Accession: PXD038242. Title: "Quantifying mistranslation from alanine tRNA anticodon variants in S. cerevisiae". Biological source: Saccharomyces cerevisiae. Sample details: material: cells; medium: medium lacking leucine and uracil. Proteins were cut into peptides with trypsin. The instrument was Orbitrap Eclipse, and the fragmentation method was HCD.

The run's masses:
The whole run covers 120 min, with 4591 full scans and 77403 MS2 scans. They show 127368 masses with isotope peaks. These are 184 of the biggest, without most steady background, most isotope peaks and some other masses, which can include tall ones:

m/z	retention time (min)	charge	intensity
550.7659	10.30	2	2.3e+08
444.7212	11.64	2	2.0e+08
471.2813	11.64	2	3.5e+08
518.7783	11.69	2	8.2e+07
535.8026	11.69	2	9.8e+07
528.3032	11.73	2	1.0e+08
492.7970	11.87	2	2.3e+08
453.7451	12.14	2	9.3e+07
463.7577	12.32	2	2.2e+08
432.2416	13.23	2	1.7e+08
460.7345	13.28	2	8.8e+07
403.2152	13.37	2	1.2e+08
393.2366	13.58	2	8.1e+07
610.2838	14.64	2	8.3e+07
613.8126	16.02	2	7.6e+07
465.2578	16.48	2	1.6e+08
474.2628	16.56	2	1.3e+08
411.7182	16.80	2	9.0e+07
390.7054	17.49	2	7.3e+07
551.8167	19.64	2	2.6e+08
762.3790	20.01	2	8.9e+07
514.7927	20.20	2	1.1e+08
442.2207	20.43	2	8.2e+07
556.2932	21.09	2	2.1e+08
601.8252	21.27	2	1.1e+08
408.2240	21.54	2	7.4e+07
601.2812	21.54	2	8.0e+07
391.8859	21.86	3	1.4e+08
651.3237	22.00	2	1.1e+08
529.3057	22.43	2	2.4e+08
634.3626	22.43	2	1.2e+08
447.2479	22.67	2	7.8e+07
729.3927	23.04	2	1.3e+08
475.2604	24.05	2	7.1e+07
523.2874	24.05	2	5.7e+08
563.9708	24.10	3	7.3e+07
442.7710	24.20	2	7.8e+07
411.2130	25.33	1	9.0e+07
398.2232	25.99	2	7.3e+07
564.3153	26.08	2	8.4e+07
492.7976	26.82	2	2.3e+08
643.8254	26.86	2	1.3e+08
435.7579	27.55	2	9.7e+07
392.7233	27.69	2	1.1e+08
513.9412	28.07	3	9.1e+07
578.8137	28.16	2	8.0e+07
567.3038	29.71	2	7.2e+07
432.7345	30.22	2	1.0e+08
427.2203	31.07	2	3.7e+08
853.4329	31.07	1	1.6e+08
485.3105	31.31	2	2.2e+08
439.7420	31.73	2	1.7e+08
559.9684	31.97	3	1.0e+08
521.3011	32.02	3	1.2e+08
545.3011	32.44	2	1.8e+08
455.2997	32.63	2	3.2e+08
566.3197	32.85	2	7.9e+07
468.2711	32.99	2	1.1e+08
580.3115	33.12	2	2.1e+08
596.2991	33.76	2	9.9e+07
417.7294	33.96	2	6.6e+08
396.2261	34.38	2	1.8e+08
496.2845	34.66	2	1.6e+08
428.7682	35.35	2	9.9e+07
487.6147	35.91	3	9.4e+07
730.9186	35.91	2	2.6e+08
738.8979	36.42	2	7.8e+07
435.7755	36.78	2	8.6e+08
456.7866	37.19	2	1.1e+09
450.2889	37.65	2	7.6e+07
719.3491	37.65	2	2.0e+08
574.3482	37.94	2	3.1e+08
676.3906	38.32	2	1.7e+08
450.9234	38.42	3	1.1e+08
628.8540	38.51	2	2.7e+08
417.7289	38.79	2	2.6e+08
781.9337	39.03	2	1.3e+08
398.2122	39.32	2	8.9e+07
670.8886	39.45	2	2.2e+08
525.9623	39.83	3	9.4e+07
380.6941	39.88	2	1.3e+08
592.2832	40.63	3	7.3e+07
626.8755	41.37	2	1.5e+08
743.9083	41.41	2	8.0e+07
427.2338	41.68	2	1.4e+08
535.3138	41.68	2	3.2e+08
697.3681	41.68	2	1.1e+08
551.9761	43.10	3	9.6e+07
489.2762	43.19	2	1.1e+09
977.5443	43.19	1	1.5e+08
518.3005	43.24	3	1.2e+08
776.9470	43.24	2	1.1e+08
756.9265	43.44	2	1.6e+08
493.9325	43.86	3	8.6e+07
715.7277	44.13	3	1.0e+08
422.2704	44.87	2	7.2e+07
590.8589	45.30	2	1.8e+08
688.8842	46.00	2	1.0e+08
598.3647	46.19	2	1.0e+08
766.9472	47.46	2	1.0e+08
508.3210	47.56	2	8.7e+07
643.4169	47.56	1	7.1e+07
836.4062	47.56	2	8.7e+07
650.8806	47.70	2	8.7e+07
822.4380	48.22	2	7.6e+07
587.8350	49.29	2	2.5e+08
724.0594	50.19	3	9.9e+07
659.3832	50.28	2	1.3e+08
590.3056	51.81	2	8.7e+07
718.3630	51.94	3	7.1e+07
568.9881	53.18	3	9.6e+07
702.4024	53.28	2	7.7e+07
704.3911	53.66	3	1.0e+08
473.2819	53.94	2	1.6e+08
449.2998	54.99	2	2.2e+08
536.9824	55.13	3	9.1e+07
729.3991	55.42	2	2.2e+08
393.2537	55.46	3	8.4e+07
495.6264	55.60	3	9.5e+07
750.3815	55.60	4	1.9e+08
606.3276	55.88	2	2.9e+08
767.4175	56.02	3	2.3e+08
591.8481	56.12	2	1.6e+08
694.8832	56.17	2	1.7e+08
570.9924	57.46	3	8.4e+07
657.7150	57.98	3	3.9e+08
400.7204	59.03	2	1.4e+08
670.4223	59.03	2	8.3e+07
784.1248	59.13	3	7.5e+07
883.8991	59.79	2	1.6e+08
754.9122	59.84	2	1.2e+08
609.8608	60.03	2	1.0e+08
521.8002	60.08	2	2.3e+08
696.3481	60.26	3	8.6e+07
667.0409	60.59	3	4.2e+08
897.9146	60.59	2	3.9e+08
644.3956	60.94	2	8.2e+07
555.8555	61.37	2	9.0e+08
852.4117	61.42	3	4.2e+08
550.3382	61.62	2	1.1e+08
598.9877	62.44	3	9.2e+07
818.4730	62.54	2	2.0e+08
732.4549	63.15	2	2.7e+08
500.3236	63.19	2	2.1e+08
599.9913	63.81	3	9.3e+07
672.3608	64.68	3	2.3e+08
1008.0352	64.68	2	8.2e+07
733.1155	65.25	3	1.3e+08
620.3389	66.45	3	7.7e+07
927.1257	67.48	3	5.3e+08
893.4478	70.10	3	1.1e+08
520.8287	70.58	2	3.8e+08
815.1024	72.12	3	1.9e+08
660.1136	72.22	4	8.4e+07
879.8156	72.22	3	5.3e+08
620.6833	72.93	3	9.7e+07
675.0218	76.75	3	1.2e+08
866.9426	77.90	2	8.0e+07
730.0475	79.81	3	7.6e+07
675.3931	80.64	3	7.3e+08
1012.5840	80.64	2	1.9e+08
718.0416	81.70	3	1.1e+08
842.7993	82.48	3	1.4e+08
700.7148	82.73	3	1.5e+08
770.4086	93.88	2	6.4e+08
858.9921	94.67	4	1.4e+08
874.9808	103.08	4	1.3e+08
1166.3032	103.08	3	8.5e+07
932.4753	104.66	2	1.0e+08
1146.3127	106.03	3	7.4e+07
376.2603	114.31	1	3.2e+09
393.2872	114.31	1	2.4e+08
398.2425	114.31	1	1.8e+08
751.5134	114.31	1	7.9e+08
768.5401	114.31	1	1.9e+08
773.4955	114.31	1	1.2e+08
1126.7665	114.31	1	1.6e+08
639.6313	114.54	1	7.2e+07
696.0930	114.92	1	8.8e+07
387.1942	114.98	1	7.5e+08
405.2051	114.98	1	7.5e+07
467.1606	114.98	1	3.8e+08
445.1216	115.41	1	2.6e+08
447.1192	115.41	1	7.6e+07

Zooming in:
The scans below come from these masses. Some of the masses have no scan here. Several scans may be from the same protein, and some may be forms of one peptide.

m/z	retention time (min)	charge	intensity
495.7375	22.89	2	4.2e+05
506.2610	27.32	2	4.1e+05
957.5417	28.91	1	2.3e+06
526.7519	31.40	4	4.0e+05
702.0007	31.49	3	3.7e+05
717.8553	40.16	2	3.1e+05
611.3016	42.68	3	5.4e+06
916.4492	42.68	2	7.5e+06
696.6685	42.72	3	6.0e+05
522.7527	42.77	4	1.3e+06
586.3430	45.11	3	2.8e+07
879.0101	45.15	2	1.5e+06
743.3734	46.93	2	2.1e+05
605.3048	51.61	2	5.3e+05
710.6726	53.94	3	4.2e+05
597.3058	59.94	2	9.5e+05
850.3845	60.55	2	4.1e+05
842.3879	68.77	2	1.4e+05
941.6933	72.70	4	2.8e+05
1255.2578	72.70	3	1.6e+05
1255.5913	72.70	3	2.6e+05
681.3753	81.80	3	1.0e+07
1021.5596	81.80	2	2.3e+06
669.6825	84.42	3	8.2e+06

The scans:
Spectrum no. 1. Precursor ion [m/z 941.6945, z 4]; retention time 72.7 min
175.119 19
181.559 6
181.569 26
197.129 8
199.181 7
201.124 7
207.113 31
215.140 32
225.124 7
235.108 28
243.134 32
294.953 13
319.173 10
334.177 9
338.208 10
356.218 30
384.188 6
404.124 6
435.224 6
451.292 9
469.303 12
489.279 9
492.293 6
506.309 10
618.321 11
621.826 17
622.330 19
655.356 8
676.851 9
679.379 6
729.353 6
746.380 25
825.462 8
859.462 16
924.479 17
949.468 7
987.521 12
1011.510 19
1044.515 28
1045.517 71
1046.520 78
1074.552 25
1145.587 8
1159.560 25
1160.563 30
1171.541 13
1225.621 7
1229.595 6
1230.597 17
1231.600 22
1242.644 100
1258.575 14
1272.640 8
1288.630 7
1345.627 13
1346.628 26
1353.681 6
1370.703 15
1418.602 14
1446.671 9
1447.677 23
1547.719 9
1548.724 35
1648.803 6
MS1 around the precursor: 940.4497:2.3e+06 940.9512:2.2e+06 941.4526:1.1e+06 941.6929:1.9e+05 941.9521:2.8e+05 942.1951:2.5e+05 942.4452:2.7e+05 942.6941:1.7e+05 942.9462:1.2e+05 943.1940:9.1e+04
Top candidate: LDGGNAYAGTIISPHYDSMLVK[Acetyl]C[Carbamidomethyl]SC[Carbamidomethyl]SGSTYEIVR
Confidence: toss-up
Lower-ranked matches: n/a
Peak assignments: 1011.510 is y9, 175.119 is y1, 924.479 is y8, 1258.575 is y11, 1418.602 is y12, 1171.541 is y10, 201.124 is a2, 679.379 is y5

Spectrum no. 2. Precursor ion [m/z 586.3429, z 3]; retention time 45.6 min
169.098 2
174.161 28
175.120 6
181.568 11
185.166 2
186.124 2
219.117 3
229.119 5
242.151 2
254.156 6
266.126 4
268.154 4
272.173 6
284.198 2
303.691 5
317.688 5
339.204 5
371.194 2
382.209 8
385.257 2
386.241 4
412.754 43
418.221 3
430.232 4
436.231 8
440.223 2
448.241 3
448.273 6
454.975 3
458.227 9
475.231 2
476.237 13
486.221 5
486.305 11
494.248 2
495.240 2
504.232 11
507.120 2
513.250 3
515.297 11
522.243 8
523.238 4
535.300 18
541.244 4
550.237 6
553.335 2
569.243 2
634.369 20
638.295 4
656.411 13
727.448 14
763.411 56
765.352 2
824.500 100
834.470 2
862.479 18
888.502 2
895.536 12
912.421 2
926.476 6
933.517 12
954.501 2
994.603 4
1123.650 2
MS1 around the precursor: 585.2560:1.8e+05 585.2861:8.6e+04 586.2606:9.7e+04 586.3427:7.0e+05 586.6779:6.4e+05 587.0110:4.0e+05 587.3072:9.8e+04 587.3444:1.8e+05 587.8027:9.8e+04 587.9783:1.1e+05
Top candidate: HQK[Acetyl]VVEVAPAK[Acetyl]TLPR
Confidence: very likely
Lower-ranked matches: n/a
Peak assignments: 824.500 is y7, 763.411 is b6, 412.754 is y7++, 634.369 is b5, 535.300 is b4, 862.479 is b7, 727.448 is y6, 656.411 is y5, 933.517 is b8, 895.536 is y8, 486.305 is y4, 382.209 is b6++, 436.231 is b3, 272.173 is y2, 448.273 is y8++, 175.120 is y1, 317.688 is b5++, 229.119 is internal VE, 339.204 is internal PAK[Acetyl], 994.603 is y9, 268.154 is b4++, 266.126 is b2, 418.221 is b3-H2O, 1123.650 is y10, 169.098 is internal AP, 242.151 is internal AK[Acetyl], 385.257 is y3, 553.335 is internal PAK[Acetyl]TL

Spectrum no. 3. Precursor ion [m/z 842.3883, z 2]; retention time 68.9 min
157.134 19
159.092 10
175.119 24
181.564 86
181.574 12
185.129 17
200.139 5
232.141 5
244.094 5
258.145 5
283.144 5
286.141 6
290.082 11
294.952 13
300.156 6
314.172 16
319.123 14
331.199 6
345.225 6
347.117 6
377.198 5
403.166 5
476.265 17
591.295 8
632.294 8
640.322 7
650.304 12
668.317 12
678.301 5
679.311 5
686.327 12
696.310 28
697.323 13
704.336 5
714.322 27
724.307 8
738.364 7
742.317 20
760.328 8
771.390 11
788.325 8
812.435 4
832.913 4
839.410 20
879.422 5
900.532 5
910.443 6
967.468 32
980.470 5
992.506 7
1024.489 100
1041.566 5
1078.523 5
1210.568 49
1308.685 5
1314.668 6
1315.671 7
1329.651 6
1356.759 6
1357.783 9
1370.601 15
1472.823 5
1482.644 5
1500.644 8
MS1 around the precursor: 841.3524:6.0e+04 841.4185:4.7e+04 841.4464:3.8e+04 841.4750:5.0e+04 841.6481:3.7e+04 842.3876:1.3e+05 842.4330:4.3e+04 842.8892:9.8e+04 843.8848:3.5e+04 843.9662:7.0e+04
Top candidate: ALEC[Carbamidomethyl]WGGATFDVAMR
Confidence: near certain
Lower-ranked matches: n/a
Peak assignments: 1024.489 is y10, 1210.568 is y11, 967.468 is y9, 175.119 is y1, 839.410 is y7, 157.134 is a2, 185.129 is b2, 476.265 is y4, 314.172 is b3, 1370.601 is y12, 319.123 is internal C[Carbamidomethyl]W-CO, 290.082 is internal EC[Carbamidomethyl], 159.092 is immonium W, 591.295 is y5, 738.364 is y6, 347.117 is internal C[Carbamidomethyl]W, 910.443 is y8, 286.141 is internal DVA, 377.198 is y3, 403.166 is internal LEC[Carbamidomethyl]

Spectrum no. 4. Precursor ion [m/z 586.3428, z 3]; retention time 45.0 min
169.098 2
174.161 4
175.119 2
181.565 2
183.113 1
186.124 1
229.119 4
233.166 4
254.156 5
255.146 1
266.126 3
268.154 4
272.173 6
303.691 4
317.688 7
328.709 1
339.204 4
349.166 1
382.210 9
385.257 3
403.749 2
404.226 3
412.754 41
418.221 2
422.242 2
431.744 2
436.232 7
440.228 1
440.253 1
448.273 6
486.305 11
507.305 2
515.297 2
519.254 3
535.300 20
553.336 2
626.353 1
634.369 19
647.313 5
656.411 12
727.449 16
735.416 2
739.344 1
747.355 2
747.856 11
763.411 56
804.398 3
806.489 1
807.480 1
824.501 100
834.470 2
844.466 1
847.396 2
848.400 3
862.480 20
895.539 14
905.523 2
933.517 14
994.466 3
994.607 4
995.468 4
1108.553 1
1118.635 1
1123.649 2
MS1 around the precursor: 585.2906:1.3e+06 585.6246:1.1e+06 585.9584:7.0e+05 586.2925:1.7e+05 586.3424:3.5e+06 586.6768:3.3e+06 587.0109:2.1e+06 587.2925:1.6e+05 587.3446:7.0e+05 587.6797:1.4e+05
The same precursor as scan 2. Recurring here: scan 2's y5, y6, y7, y7++, y8, y8++, y9 and y10.
Top candidate: HQK[Acetyl]VVEVAPAK[Acetyl]TLPR
Confidence: very likely
Lower-ranked matches: n/a
Peak assignments: 824.501 is y7, 763.411 is b6, 412.754 is y7++, 862.480 is b7, 535.300 is b4, 634.369 is b5, 727.449 is y6, 933.517 is b8, 895.539 is y8, 656.411 is y5, 486.305 is y4, 382.210 is b6++, 317.688 is b5++, 436.232 is b3, 448.273 is y8++, 272.173 is y2, 339.204 is internal PAK[Acetyl], 994.607 is y9, 268.154 is b4++, 229.119 is internal VE, 266.126 is b2, 385.257 is y3, 175.119 is y1, 418.221 is b3-H2O, 1123.649 is y10, 431.744 is b7++, 169.098 is internal AP, 507.305 is a4, 735.416 is a6, 553.336 is internal PAK[Acetyl]TL, 403.749 is y7-H2O++, 905.523 is a8, 255.146 is y2-NH3, 844.466 is b7-H2O, 807.480 is y7-NH3, 806.489 is y7-H2O, 440.253 is internal PAK[Acetyl]T, 328.709 is y5++

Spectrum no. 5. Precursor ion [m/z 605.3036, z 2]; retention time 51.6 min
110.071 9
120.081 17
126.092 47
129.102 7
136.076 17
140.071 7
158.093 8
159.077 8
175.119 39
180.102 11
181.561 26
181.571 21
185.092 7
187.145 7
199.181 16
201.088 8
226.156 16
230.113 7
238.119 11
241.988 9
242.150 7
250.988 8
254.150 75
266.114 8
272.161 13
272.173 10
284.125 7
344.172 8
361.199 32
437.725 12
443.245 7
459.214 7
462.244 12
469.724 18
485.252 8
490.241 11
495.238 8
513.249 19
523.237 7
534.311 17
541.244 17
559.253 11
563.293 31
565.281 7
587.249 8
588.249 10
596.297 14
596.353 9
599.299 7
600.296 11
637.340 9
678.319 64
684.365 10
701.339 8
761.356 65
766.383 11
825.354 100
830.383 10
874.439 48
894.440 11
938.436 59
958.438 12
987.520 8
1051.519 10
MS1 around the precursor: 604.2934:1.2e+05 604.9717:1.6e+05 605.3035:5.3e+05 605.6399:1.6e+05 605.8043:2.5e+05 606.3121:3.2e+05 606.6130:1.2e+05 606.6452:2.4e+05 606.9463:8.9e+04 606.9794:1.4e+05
Top candidate: GTLLM[Oxidation]DTTWR
Confidence: near certain
Lower-ranked matches: n/a
Peak assignments: 825.354 is y6, 254.150 is b3-H2O, 761.356 is y6-CH4SO, 678.319 is y5, 938.436 is y7, 874.439 is y7-CH4SO, 175.119 is y1, 361.199 is y2, 563.293 is y4, 469.724 is y7++, 596.297 is precursor-H2O++, 272.161 is b3, 462.244 is y3, 437.725 is y7-CH4SO++, 1051.519 is y8, 159.077 is b2, 987.520 is y8-CH4SO, 344.172 is y2-NH3, 158.093 is y1-NH3

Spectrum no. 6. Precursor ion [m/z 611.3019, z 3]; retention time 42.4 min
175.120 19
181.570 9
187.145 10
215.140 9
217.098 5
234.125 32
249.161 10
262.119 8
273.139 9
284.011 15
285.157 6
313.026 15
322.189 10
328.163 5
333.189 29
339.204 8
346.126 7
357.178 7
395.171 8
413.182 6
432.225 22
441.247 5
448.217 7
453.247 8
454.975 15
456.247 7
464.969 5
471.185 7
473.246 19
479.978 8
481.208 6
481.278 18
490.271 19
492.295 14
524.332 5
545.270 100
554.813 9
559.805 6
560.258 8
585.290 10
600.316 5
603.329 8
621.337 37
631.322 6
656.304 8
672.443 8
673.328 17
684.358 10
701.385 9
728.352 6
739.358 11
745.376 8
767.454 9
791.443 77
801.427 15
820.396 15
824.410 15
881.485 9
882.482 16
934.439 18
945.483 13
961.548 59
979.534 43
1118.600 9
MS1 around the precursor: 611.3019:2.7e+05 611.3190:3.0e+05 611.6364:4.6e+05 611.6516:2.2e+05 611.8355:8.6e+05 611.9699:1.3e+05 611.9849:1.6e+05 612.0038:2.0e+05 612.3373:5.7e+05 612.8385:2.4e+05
Top candidate: ITTEDPAK[Acetyl]NFQPDTGR
Confidence: near certain
Lower-ranked matches: n/a
Peak assignments: 545.270 is y5, 333.189 is y3, 432.225 is internal K[Acetyl]NF, 175.120 is y1, 934.439 is y8, 673.328 is y6, 820.396 is y7, 187.145 is a2, 215.140 is b2, 273.139 is y5++, 560.258 is b5, 656.304 is y6-NH3, 453.247 is internal PAK[Acetyl]N, 339.204 is internal PAK[Acetyl], 448.217 is y4, 346.126 is internal TED, 728.352 is b7, 600.316 is internal PAK[Acetyl]NF, 328.163 is y6-H2O++

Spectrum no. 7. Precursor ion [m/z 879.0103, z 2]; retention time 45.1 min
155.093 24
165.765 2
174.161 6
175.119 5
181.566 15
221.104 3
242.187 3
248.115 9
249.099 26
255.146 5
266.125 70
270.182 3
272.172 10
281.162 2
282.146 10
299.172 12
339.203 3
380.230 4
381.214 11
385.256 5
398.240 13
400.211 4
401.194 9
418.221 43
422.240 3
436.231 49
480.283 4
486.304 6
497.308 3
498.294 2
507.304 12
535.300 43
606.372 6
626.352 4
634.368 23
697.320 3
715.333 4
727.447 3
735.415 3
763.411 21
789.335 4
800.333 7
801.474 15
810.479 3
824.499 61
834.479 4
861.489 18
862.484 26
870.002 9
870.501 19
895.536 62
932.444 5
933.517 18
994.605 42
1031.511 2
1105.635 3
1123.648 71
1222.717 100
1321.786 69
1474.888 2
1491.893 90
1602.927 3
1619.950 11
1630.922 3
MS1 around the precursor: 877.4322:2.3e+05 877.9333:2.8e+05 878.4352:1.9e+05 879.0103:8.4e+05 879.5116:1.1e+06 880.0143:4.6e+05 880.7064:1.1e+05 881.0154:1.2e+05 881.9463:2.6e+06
Same neutral mass as scan 4, at another charge and at about the same time. Recurring here: scan 4's y2, y3, y4, y6, y7, y8, y9 and y10.
Top candidate: HQK[Acetyl]VVEVAPAK[Acetyl]TLPR
Confidence: very likely
Lower-ranked matches: n/a
Peak assignments: 1222.717 is y11, 1491.893 is y13, 1123.648 is y10, 266.125 is b2, 1321.786 is y12, 895.536 is y8, 824.499 is y7, 436.231 is b3, 535.300 is b4, 418.221 is b3-H2O, 994.605 is y9, 862.484 is b7, 249.099 is b2-NH3, 634.368 is b5, 763.411 is b6, 870.501 is precursor-NH3++, 933.517 is b8, 801.474 is y14-H2O++, 398.240 is internal QK[Acetyl]V, 299.172 is internal QK[Acetyl], 507.304 is a4, 1619.950 is y14, 272.172 is y2, 248.115 is b2-H2O, 870.002 is precursor-H2O++, 486.304 is y4, 606.372 is a5, 175.119 is y1, 255.146 is y2-NH3, 385.256 is y3, 834.479 is a7, 1602.927 is y14-NH3, 735.415 is a6, 1105.635 is y10-H2O, 242.187 is internal K[Acetyl]V-CO, 497.308 is internal QK[Acetyl]VV, 270.182 is internal K[Acetyl]V, 810.479 is y14++, 727.447 is y6, 339.203 is internal PAK[Acetyl], 498.294 is internal K[Acetyl]VVE

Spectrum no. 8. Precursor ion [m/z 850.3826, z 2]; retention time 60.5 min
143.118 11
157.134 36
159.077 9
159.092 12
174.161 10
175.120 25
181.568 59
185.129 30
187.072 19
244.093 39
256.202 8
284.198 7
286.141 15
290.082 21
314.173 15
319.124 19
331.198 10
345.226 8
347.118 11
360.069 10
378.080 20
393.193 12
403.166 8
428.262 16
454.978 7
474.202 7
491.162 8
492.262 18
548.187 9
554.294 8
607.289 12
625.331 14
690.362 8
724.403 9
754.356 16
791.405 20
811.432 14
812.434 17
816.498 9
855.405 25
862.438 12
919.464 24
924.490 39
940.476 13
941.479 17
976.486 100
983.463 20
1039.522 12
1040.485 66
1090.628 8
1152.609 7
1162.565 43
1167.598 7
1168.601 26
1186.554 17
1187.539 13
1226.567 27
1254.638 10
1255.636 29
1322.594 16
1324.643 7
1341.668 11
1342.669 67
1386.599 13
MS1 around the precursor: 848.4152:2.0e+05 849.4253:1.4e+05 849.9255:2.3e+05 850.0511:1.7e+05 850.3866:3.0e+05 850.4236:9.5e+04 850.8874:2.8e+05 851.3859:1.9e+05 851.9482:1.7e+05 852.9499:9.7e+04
Relative to scan 3, the neutral mass is about 15.99 Da heavier. Shared peaks include that scan's b2, b3 and y1. Shifted by that mass: scan 3's y3 to 393.193, y4 to 492.262, y5 to 607.289, y6 to 754.356, y7 to 855.405.
Top candidate: ALEC[Carbamidomethyl]WGGATFDVAM[Oxidation]R
Confidence: near certain
Lower-ranked matches: n/a
Peak assignments: 976.486 is y10-CH4SO, 1040.485 is y10, 1162.565 is y11-CH4SO, 157.134 is a2, 185.129 is b2, 1226.567 is y11, 175.120 is y1, 855.405 is y7, 919.464 is y9-CH4SO, 791.405 is y7-CH4SO, 983.463 is y9, 492.262 is y4, 1322.594 is y12-CH4SO, 428.262 is y4-CH4SO, 754.356 is y6, 286.141 is internal DVA, 314.173 is b3, 1386.599 is y12, 393.193 is y3, 607.289 is y5, 159.092 is immonium W, 403.166 is internal LEC[Carbamidomethyl], 690.362 is y6-CH4SO, 474.202 is b4

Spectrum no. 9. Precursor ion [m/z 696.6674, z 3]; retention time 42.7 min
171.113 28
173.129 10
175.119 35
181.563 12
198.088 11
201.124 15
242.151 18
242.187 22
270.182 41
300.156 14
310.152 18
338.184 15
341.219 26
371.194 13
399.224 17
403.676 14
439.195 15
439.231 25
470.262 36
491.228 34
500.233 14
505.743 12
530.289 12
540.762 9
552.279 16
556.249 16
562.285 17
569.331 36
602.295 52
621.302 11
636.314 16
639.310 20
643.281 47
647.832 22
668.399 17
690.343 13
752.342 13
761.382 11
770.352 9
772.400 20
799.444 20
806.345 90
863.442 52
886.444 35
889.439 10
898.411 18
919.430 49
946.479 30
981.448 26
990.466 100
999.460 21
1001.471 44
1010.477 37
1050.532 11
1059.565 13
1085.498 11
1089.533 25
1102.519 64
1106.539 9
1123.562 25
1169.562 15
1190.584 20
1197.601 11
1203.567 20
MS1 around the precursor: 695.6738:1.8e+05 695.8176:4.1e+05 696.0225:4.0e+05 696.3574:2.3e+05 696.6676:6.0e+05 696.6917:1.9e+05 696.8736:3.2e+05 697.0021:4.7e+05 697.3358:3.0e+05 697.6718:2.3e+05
Top candidate: TAHELSMQTVAIYSHEDR
Confidence: near certain
Lower-ranked matches: n/a
Peak assignments: 990.466 is y8, 806.345 is y6, 919.430 is y7, 643.281 is y5, 175.119 is y1, 491.228 is b9-H2O++, 171.113 is internal VA, 981.448 is b9-H2O, 1089.533 is y9, 999.460 is b9, 1190.584 is y10, 639.310 is b6, 898.411 is b8, 310.152 is b3, 556.249 is y4, 552.279 is b5, 1169.562 is b11, 439.195 is b4, 201.124 is internal LS, 403.676 is y6++, 500.233 is b9++, 752.342 is b7-H2O, 621.302 is b6-H2O, 173.129 is internal LS-CO, 540.762 is b10-H2O++, 770.352 is b7

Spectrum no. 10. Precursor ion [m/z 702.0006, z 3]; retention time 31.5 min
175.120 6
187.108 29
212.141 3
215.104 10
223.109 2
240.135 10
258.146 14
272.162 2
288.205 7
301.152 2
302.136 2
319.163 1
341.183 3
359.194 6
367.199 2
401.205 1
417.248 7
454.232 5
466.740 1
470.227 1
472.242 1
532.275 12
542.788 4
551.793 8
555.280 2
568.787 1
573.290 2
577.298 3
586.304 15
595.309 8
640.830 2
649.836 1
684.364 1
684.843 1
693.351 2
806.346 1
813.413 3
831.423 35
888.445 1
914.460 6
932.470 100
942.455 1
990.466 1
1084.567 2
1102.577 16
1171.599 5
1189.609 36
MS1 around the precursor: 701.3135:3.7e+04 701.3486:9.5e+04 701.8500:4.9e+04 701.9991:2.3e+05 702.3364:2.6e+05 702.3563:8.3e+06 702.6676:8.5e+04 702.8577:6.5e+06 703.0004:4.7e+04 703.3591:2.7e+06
Compared with scan 9, this peptide measures about 16.00 Da heavier. Shared peaks include that scan's y1, y6 and y8.
Top candidate: TAHELSM[Oxidation]QTVAIYSHEDR
Confidence: toss-up
Lower-ranked matches: n/a
Peak assignments: 175.120 is y1, 640.830 is b12-H2O++, 649.836 is b12++, 990.466 is y8, 806.346 is y6

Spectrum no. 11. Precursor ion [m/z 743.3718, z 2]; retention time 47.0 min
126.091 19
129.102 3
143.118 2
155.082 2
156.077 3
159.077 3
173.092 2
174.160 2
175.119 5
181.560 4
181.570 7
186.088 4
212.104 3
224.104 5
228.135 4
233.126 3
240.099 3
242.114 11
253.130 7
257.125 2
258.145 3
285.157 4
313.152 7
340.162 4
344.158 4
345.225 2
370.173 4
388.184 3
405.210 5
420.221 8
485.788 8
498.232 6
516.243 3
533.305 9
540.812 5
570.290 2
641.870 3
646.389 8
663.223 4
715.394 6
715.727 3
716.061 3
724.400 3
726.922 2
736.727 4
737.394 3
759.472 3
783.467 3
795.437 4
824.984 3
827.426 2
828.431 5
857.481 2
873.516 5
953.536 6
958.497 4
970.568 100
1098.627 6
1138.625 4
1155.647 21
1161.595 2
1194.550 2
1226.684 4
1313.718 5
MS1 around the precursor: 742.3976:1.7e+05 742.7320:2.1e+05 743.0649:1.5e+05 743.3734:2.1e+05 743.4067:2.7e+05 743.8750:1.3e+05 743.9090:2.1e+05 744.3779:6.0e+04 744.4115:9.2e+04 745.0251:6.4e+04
Top candidate: LDGGNAYAGTIISPH
Confidence: likely
Lower-ranked matches: n/a
Peak assignments: 253.130 is y2, 958.497 is y9, 340.162 is y3, 795.437 is y8, 156.077 is y1, 258.145 is a3, 724.400 is y7

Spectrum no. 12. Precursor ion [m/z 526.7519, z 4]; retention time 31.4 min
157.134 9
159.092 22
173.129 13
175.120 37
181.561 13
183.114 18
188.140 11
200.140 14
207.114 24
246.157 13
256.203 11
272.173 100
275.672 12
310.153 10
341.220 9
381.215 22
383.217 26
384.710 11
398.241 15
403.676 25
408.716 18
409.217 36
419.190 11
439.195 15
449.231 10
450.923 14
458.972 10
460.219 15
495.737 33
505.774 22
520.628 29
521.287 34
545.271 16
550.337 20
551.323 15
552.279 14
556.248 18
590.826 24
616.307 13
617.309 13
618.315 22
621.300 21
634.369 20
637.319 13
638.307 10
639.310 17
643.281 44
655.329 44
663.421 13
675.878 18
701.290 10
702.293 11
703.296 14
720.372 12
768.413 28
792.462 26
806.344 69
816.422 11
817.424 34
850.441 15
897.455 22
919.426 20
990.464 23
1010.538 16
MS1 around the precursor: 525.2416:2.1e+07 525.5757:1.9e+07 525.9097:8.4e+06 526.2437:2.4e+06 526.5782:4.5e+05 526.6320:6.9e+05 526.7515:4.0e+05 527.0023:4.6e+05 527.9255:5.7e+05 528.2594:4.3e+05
Against scan 9, the neutral mass is about 16.00 Da heavier. The peaks in common include that scan's b6, y1, y4, y5, y6, y6++, y7 and y8.
Top candidate: TAHELSM[Oxidation]QTVAIYSHEDR
Confidence: near certain
Lower-ranked matches: n/a
Peak assignments: 806.344 is y6, 643.281 is y5, 175.120 is y1, 495.737 is y8++, 403.676 is y6++, 990.464 is y8, 621.300 is b6-H2O, 919.426 is y7, 556.248 is y4, 639.310 is b6, 545.271 is y9++, 439.195 is b4, 460.219 is y7++, 552.279 is b5, 419.190 is y3, 310.153 is b3

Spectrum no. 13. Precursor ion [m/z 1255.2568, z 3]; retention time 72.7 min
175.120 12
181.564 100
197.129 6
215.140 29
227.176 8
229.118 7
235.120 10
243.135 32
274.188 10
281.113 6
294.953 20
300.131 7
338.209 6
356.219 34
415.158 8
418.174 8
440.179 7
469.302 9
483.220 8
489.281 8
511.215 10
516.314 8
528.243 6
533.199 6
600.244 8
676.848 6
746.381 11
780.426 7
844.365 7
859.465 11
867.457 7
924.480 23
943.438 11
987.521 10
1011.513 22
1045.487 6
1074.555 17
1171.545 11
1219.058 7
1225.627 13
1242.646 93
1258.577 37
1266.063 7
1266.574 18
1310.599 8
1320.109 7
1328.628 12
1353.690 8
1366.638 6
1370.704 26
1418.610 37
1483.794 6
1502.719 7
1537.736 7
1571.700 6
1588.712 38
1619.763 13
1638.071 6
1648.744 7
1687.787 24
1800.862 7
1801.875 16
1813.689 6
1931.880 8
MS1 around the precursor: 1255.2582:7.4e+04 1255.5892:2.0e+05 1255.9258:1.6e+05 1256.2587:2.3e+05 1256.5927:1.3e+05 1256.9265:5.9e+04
Top candidate: LDGGNAYAGTIISPHYDSMLVK[Acetyl]C[Carbamidomethyl]SC[Carbamidomethyl]SGSTYEIVR
Confidence: near certain
Lower-ranked matches: n/a
Peak assignments: 1588.712 is y13, 1258.577 is y11, 1418.610 is y12, 1687.787 is y14, 924.480 is y8, 1011.513 is y9, 1266.574 is y21++ iso1, 1801.875 is y15 iso1, 175.120 is y1, 1171.545 is y10, 274.188 is y2, 511.215 is b6-NH3, 418.174 is internal K[Acetyl]C[Carbamidomethyl]S, 600.244 is internal PHYDS, 516.314 is y4, 780.426 is y6, 1800.862 is y15, 300.131 is internal GGNA, 1266.063 is y21++, 229.118 is b2, 867.457 is y7, 440.179 is b5-NH3, 528.243 is b6, 1571.700 is y13-NH3

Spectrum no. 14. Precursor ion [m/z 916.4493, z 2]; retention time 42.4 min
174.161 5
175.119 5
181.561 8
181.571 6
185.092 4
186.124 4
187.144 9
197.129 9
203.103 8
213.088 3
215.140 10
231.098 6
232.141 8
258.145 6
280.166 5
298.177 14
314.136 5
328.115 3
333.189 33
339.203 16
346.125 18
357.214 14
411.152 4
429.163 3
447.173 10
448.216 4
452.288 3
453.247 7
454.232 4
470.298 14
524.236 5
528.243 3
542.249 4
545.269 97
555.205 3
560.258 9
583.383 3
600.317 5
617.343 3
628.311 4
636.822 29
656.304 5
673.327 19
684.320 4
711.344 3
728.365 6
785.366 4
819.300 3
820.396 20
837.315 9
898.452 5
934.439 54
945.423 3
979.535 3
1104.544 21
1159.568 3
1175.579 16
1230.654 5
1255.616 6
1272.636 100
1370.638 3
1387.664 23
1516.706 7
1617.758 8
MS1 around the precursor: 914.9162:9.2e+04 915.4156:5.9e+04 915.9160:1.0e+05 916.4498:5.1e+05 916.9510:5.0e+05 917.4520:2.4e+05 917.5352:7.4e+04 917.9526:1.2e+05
Same neutral mass as scan 6, in a different charge state and at about the same time. The peaks in common include scan 6's b5, y1, y3, y4, y5, y6, y7 and y8.
Top candidate: ITTEDPAK[Acetyl]NFQPDTGR
Confidence: near certain
Lower-ranked matches: n/a
Peak assignments: 1272.636 is y11, 545.269 is y5, 934.439 is y8, 333.189 is y3, 636.822 is y11++, 1387.664 is y12, 1104.544 is y9, 820.396 is y7, 673.327 is y6, 346.125 is internal TED, 1175.579 is y10, 339.203 is internal PAK[Acetyl], 298.177 is b3-H2O, 215.140 is b2, 447.173 is internal TTED, 197.129 is b2-H2O, 560.258 is b5, 187.144 is a2, 1617.758 is y14, 232.141 is y2, 203.103 is internal TT, 1516.706 is y13, 453.247 is internal PAK[Acetyl]N, 1255.616 is y11-NH3, 231.098 is internal TE, 656.304 is y6-NH3, 175.119 is y1, 600.317 is internal PAK[Acetyl]NF, 898.452 is b8, 314.136 is internal PDT, 185.092 is internal DP-CO, 542.249 is b5-H2O, 448.216 is y4, 454.232 is internal DPAK[Acetyl], 628.311 is y11-NH3++, 528.243 is y5-NH3, 213.088 is internal DP, 1159.568 is b10, 328.115 is internal TED-H2O, 1370.638 is y12-NH3

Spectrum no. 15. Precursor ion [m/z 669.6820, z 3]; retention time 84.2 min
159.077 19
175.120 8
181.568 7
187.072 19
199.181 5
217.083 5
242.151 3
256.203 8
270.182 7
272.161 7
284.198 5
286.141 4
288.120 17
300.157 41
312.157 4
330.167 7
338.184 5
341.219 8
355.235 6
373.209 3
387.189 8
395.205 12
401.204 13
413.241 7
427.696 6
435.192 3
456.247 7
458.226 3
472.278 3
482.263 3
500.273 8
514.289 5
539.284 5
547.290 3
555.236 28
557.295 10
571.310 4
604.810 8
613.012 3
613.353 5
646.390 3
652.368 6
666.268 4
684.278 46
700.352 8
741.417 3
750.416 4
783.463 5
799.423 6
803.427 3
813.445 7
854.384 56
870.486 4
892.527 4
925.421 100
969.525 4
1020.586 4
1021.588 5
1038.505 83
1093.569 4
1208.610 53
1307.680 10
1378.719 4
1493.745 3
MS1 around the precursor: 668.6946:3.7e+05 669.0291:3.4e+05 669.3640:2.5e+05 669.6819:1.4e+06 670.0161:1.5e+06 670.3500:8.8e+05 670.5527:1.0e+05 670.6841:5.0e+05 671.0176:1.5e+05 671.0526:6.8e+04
Top candidate: DAILTDAVK[Acetyl]LAK[Acetyl]EC[Carbamidomethyl]GYR
Confidence: very likely
Lower-ranked matches: n/a
Peak assignments: 925.421 is y7, 1038.505 is y8, 854.384 is y6, 1208.610 is y9, 684.278 is y5, 300.157 is b3, 555.236 is y4, 187.072 is b2, 159.077 is a2, 288.120 is internal TDA, 401.204 is internal LTDA, 395.205 is y3, 1307.680 is y10, 387.189 is internal TDAV, 175.120 is y1, 604.810 is y9++, 256.203 is internal K[Acetyl]L-CO, 700.352 is b7, 341.219 is internal AVK[Acetyl], 270.182 is internal VK[Acetyl], 272.161 is a3, 413.241 is b4, 456.247 is internal DAVK[Acetyl], 330.167 is internal LTD, 799.423 is b8, 427.696 is y6++, 355.235 is internal K[Acetyl]LA, 514.289 is b5, 284.198 is internal K[Acetyl]L, 217.083 is internal TD, 338.184 is y2, 312.157 is internal LTD-H2O, 969.525 is b9, 666.268 is y5-H2O, 286.141 is internal DAV, 1378.719 is y11, 1493.745 is y12, 242.151 is internal AK[Acetyl]

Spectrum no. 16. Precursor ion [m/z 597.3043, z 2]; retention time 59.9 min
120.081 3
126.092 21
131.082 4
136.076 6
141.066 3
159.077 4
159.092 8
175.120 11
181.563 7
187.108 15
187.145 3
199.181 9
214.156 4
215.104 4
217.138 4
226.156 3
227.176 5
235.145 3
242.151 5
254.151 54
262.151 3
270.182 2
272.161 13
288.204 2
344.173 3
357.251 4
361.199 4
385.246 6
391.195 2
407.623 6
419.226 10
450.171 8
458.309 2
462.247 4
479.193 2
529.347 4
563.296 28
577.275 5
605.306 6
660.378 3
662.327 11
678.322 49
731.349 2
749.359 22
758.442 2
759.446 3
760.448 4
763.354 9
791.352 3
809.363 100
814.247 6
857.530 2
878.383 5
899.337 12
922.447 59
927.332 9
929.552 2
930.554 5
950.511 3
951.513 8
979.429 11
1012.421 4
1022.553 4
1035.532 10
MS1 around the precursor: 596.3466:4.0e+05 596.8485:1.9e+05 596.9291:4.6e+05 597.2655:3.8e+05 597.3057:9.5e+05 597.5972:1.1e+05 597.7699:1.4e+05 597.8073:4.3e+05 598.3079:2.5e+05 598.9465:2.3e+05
Relative to scan 5, the neutral mass is about 16.00 Da lighter. Recurring here: scan 5's b2, b3, y1, y2, y3, y4 and y5. Shifted by that mass: scan 5's y6 to 809.363, y7 to 922.447, y8 to 1035.532.
Top candidate: GTLLMDTTWR
Confidence: near certain
Lower-ranked matches: n/a
Peak assignments: 809.363 is y6, 922.447 is y7, 254.151 is b3-H2O, 678.322 is y5, 563.296 is y4, 272.161 is b3, 175.120 is y1, 1035.532 is y8, 199.181 is internal LL-CO, 159.092 is immonium W, 385.246 is b4, 227.176 is internal LL, 361.199 is y2, 462.247 is y3, 357.251 is a4, 159.077 is b2, 131.082 is a2, 344.173 is y2-NH3, 141.066 is b2-H2O, 791.352 is y6-H2O

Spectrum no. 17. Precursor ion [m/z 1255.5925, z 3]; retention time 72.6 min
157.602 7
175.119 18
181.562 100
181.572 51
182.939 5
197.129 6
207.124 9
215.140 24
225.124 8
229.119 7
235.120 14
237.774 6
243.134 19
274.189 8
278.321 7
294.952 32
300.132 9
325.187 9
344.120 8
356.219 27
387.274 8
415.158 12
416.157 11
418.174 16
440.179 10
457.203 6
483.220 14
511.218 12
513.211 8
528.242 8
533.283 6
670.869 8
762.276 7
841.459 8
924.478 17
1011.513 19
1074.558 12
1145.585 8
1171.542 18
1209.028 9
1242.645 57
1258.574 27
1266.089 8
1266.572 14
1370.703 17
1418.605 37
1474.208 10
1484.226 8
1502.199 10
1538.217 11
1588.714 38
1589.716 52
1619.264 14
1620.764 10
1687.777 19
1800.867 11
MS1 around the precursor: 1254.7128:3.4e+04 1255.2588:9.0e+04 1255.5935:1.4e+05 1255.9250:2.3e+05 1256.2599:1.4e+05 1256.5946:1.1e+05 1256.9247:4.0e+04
Top candidate: LDGGNAYAGTIISPHYDSMLVK[Acetyl]C[Carbamidomethyl]SC[Carbamidomethyl]SGSTYEIVR picked at isotope +1
Confidence: very likely
Lower-ranked matches: n/a
Peak assignments: 1589.716 is y13 iso1, 1588.714 is y13, 1418.605 is y12, 1258.574 is y11, 1687.777 is y14, 1011.513 is y9, 1171.542 is y10, 175.119 is y1, 924.478 is y8, 418.174 is internal K[Acetyl]C[Carbamidomethyl]S, 511.218 is b6-NH3, 1800.867 is y15, 416.157 is internal HYD, 440.179 is b5-NH3, 300.132 is internal GGNA, 1209.028 is y20-NH3++, 344.120 is internal DGGN, 513.211 is internal PHYD, 528.242 is b6, 274.189 is y2, 387.274 is y3, 229.119 is b2, 457.203 is b5

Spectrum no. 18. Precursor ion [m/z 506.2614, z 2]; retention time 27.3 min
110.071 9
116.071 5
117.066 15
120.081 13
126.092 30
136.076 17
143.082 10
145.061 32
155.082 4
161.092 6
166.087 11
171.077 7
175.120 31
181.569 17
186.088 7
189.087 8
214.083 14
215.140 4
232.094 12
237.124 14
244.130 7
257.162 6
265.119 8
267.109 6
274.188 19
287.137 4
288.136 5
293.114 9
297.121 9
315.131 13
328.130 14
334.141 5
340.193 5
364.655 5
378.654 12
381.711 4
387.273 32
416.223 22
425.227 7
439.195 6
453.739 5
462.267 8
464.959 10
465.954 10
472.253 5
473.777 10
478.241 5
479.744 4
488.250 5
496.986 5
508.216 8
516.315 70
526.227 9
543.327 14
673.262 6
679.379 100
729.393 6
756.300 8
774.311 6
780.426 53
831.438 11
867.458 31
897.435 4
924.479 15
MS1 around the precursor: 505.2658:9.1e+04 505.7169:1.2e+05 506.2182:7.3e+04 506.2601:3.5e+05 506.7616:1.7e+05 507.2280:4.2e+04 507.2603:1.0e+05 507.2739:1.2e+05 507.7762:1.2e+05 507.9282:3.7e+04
Against scan 13, the neutral mass is about 2752.24 Da lighter. The peaks in common include that scan's y1, y2, y4, y6, y7 and y8.
Top candidate: SGSTYEIVR
Confidence: near certain
Lower-ranked matches: n/a
Peak assignments: 679.379 is y5, 516.315 is y4, 780.426 is y6, 387.273 is y3, 145.061 is b2, 867.458 is y7, 175.120 is y1, 274.188 is y2, 136.076 is immonium Y, 117.066 is a2, 924.479 is y8, 237.124 is internal TY-CO, 214.083 is b3-H2O, 315.131 is b4-H2O, 232.094 is b3, 293.114 is internal YE, 265.119 is internal TY, 189.087 is internal ST, 171.077 is internal ST-H2O, 425.227 is y7-H2O++, 257.162 is y2-NH3, 161.092 is internal ST-CO, 340.193 is y5++, 453.739 is y8-H2O++, 381.711 is y6-H2O++

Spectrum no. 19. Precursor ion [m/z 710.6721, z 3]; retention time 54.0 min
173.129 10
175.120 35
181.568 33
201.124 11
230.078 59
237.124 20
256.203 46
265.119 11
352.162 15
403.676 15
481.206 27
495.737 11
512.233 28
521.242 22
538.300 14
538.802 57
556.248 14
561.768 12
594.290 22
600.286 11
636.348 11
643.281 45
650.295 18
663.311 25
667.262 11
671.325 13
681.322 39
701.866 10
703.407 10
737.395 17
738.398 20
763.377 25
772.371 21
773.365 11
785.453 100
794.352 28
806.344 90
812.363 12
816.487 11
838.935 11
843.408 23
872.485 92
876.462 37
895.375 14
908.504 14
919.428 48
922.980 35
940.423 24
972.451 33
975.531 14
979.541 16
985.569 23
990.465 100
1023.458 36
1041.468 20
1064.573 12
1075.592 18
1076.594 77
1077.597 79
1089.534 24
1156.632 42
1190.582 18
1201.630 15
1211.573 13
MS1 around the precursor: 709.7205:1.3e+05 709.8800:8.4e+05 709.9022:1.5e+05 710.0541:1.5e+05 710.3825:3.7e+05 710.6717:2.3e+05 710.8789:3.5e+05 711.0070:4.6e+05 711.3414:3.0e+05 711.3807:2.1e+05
Compared with scan 9, this peptide measures about 42.01 Da heavier. Shared peaks include that scan's y4, y5, y6, y6++, y7, y8, y9 and y10. Shifted by that mass: that scan's b3 to 352.162, b4 to 481.206, b5 to 594.290, b6 to 681.322, b7 to 812.363.
Top candidate: [Acetyl]-TAHELSMQTVAIYSHEDR
Confidence: toss-up
Lower-ranked matches: n/a
Peak assignments: 990.465 is y8, 806.344 is y6, 919.428 is y7, 643.281 is y5, 681.322 is b6, 1023.458 is b9-H2O, 175.120 is y1, 972.451 is y8-H2O, 512.233 is b9-H2O++, 794.352 is b7-H2O, 481.206 is b4, 663.311 is b6-H2O, 1089.534 is y9, 940.423 is b8, 521.242 is b9++, 594.290 is b5, 1041.468 is b9, 1190.582 is y10, 352.162 is b3, 403.676 is y6++, 556.248 is y4, 1211.573 is b11, 561.768 is b10-H2O++, 812.363 is b7, 201.124 is internal LS, 495.737 is y8++, 173.129 is internal LS-CO

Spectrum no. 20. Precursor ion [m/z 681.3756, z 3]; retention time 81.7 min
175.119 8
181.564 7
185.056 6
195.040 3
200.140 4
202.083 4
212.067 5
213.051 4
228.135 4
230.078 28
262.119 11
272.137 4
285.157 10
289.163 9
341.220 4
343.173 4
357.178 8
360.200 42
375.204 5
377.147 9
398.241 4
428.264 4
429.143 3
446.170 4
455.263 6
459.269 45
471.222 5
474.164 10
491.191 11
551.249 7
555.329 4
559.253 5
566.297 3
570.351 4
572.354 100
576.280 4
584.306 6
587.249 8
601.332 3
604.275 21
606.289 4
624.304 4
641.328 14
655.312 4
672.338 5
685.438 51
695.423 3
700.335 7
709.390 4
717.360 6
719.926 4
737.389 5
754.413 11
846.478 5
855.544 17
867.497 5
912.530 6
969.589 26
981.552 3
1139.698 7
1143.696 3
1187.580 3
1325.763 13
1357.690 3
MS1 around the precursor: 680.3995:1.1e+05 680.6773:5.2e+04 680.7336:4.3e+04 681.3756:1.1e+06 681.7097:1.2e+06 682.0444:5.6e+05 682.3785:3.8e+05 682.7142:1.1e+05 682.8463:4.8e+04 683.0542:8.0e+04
Top candidate: DNFNLLGEK[Acetyl]NK[Acetyl]ILVANR
Confidence: very likely
Lower-ranked matches: n/a
Peak assignments: 572.354 is y5, 685.438 is y6, 459.269 is y4, 360.200 is y3, 230.078 is b2, 969.589 is y8, 604.275 is b5, 855.544 is y7, 1325.763 is y11, 491.191 is b4, 262.119 is internal NF, 285.157 is internal K[Acetyl]N, 474.164 is b4-NH3, 377.147 is b3, 289.163 is y2, 175.119 is y1, 587.249 is b5-NH3, 357.178 is internal GEK[Acetyl], 700.335 is b6-NH3, 1139.698 is y9, 584.306 is internal EK[Acetyl]NK[Acetyl], 455.263 is internal K[Acetyl]NK[Acetyl], 717.360 is b6, 212.067 is b2-H2O, 375.204 is internal FNL, 471.222 is internal GEK[Acetyl]N, 570.351 is y9++, 200.140 is internal NL-CO, 202.083 is a2, 719.926 is y12++, 272.137 is y2-NH3, 343.173 is y3-NH3, 228.135 is internal NL, 398.241 is internal NK[Acetyl]I, 555.329 is y5-NH3, 213.051 is b2-NH3, 576.280 is a5, 341.220 is internal NLL, 1187.580 is b10, 1357.690 is b11

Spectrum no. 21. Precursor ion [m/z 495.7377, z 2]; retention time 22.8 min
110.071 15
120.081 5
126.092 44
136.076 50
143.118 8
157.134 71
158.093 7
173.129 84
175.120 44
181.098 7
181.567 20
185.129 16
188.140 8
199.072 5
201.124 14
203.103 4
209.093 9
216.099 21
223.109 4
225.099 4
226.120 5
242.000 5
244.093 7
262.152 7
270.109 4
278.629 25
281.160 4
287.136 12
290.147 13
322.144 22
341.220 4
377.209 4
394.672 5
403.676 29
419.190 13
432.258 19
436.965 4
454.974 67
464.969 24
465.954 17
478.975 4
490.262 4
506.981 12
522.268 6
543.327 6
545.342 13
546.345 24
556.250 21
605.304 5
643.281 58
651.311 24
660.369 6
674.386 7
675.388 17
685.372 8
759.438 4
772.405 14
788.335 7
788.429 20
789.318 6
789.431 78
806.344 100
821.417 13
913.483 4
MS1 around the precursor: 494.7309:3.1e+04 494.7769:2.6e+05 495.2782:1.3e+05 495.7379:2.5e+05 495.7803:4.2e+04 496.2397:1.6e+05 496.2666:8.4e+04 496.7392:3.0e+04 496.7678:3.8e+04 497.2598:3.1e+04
Compared with scan 9, the neutral mass is about 1097.52 Da lighter. Recurring here: scan 9's y1, y4, y5, y6 and y6++.
Top candidate: AIYSHEDR
Confidence: near certain
Lower-ranked matches: n/a
Peak assignments: 806.344 is y6, 157.134 is a2, 643.281 is y5, 136.076 is immonium Y, 175.120 is y1, 403.676 is y6++, 278.629 is y4++, 322.144 is y5++, 556.250 is y4, 185.129 is b2, 110.071 is immonium H, 419.190 is y3, 290.147 is y2, 788.335 is y6-H2O, 158.093 is y1-NH3, 789.318 is y6-NH3, 394.672 is y6-H2O++, 225.099 is internal SH

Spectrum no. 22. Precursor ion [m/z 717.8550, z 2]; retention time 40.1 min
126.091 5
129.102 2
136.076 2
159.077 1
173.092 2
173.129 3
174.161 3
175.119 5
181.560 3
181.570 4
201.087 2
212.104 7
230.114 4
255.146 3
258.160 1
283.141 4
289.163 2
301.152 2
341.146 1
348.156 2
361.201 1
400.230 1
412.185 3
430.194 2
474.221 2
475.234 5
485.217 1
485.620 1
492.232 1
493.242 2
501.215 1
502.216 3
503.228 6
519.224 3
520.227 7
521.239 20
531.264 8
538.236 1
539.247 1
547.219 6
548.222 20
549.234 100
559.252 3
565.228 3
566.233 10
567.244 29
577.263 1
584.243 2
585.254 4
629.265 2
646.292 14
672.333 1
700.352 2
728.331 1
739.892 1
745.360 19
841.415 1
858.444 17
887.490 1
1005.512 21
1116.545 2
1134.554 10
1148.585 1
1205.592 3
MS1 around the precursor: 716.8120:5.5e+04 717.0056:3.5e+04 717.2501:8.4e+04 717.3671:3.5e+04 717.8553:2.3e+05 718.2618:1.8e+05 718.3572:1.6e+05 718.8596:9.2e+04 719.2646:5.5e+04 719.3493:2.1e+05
Top candidate: AGTAEFLVDNQNR
Confidence: near certain
Lower-ranked matches: n/a
Peak assignments: 1005.512 is y8, 745.360 is y6, 858.444 is y7, 646.292 is y5, 1134.554 is y9, 531.264 is y4, 212.104 is b3-H2O, 175.119 is y1, 230.114 is b3, 283.141 is b4-H2O, 559.252 is b6-H2O, 412.185 is b5-H2O, 1205.592 is y10, 1116.545 is y9-H2O, 629.265 is y5-NH3, 348.156 is internal AEF, 301.152 is b4, 289.163 is y2, 430.194 is b5, 841.415 is y7-NH3, 672.333 is b7-H2O, 728.331 is y6-NH3, 577.263 is b6

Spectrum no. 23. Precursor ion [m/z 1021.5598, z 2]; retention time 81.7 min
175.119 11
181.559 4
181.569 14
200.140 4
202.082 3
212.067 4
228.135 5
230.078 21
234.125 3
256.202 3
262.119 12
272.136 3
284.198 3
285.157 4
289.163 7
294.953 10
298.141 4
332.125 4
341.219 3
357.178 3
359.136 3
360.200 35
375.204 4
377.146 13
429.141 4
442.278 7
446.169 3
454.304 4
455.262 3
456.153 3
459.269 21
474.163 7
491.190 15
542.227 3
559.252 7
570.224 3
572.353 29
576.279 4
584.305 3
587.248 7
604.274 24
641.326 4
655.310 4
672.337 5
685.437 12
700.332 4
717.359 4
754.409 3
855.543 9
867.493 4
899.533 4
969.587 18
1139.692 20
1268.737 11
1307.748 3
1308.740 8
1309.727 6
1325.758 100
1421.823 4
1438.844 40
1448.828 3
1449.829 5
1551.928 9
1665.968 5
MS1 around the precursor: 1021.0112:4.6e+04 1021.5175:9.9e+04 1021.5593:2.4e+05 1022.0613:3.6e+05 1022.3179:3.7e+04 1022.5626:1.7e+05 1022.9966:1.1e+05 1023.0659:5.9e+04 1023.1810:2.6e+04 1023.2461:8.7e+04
Same neutral mass as scan 20, at another charge and at about the same time. The peaks in common include scan 20's y3, y4, y5, y6, y7, y8, y9 and y11.
Top candidate: DNFNLLGEK[Acetyl]NK[Acetyl]ILVANR
Confidence: very likely
Lower-ranked matches: n/a
Peak assignments: 1325.758 is y11, 1438.844 is y12, 360.200 is y3, 572.353 is y5, 604.274 is b5, 230.078 is b2, 459.269 is y4, 1139.692 is y9, 969.587 is y8, 491.190 is b4, 377.146 is b3, 685.437 is y6, 262.119 is internal NF, 175.119 is y1, 1268.737 is y10, 1551.928 is y13, 855.543 is y7, 1308.740 is y11-NH3, 587.248 is b5-NH3, 289.163 is y2, 474.163 is b4-NH3, 1665.968 is y14, 228.135 is internal NL, 285.157 is internal K[Acetyl]N, 717.359 is b6, 200.140 is internal NL-CO, 375.204 is internal FNL, 1421.823 is y12-NH3, 576.279 is a5, 700.332 is b6-NH3, 212.067 is b2-H2O, 234.125 is internal NF-CO, 359.136 is b3-H2O, 455.262 is internal K[Acetyl]NK[Acetyl], 341.219 is internal NLL, 256.202 is internal K[Acetyl]I-CO, 284.198 is internal K[Acetyl]I, 1307.748 is y11-H2O, 272.136 is y2-NH3, 584.305 is internal EK[Acetyl]NK[Acetyl], 357.178 is internal GEK[Acetyl], 202.082 is a2

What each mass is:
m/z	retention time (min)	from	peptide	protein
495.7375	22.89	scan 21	AIYSHEDR	PYC1 (or a close relative)
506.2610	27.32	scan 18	SGSTYEIVR	PYC1 (or a close relative)
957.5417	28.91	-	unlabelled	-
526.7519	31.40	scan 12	TAHELSM[Oxidation]QTVAIYSHEDR	PYC1
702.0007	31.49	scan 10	TAHELSM[Oxidation]QTVAIYSHEDR (uncertain)	PYC1, if the peptide is right
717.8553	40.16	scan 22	AGTAEFLVDNQNR	PYC1 (or a close relative)
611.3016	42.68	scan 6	ITTEDPAK[Acetyl]NFQPDTGR	PYC1
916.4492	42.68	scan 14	ITTEDPAK[Acetyl]NFQPDTGR	PYC1
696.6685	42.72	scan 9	TAHELSMQTVAIYSHEDR	PYC1
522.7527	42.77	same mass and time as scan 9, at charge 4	TAHELSMQTVAIYSHEDR	PYC1
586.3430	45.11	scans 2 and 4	HQK[Acetyl]VVEVAPAK[Acetyl]TLPR	PYC1 (or a close relative)
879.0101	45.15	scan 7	HQK[Acetyl]VVEVAPAK[Acetyl]TLPR	PYC1 (or a close relative)
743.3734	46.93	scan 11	LDGGNAYAGTIISPH (uncertain)	PYC1, if the peptide is right
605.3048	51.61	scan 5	GTLLM[Oxidation]DTTWR	PYC1 (or a close relative)
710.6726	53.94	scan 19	[Acetyl]-TAHELSMQTVAIYSHEDR (uncertain)	PYC1, if the peptide is right
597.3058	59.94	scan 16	GTLLMDTTWR	PYC1 (or a close relative)
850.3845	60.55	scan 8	ALEC[Carbamidomethyl]WGGATFDVAM[Oxidation]R	PYC1 (or a close relative)
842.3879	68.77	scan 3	ALEC[Carbamidomethyl]WGGATFDVAMR	PYC1 (or a close relative)
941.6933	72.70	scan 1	LDGGNAYAGTIISPHYDSMLVK[Acetyl]C[Carbamidomethyl]SC[Carbamidomethyl]SGSTYEIVR (uncertain)	PYC1, if the peptide is right
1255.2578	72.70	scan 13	LDGGNAYAGTIISPHYDSMLVK[Acetyl]C[Carbamidomethyl]SC[Carbamidomethyl]SGSTYEIVR	PYC1
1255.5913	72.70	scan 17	LDGGNAYAGTIISPHYDSMLVK[Acetyl]C[Carbamidomethyl]SC[Carbamidomethyl]SGSTYEIVR picked at isotope +1	PYC1
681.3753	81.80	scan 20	DNFNLLGEK[Acetyl]NK[Acetyl]ILVANR	PYC1
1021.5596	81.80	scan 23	DNFNLLGEK[Acetyl]NK[Acetyl]ILVANR	PYC1
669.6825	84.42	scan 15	DAILTDAVK[Acetyl]LAK[Acetyl]EC[Carbamidomethyl]GYR	PYC1

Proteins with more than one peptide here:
- Scans 2, 3, 4, 5, 6, 7, 8, 9, 12, 13, 14, 15, 16, 17, 18, 20, 21, 22 and 23: 11 peptides of Pyruvate carboxylase 1 (PYC1, P11154). These scans cover residues 11-27, 37-54, 255-269, 273-289, 291-303, 362-377, 391-424, 556-565 and 597-611 of its 1178 residues. 6 of the peptides could also come from a close relative. Scans 1, 10, 11 and 19 may belong here too.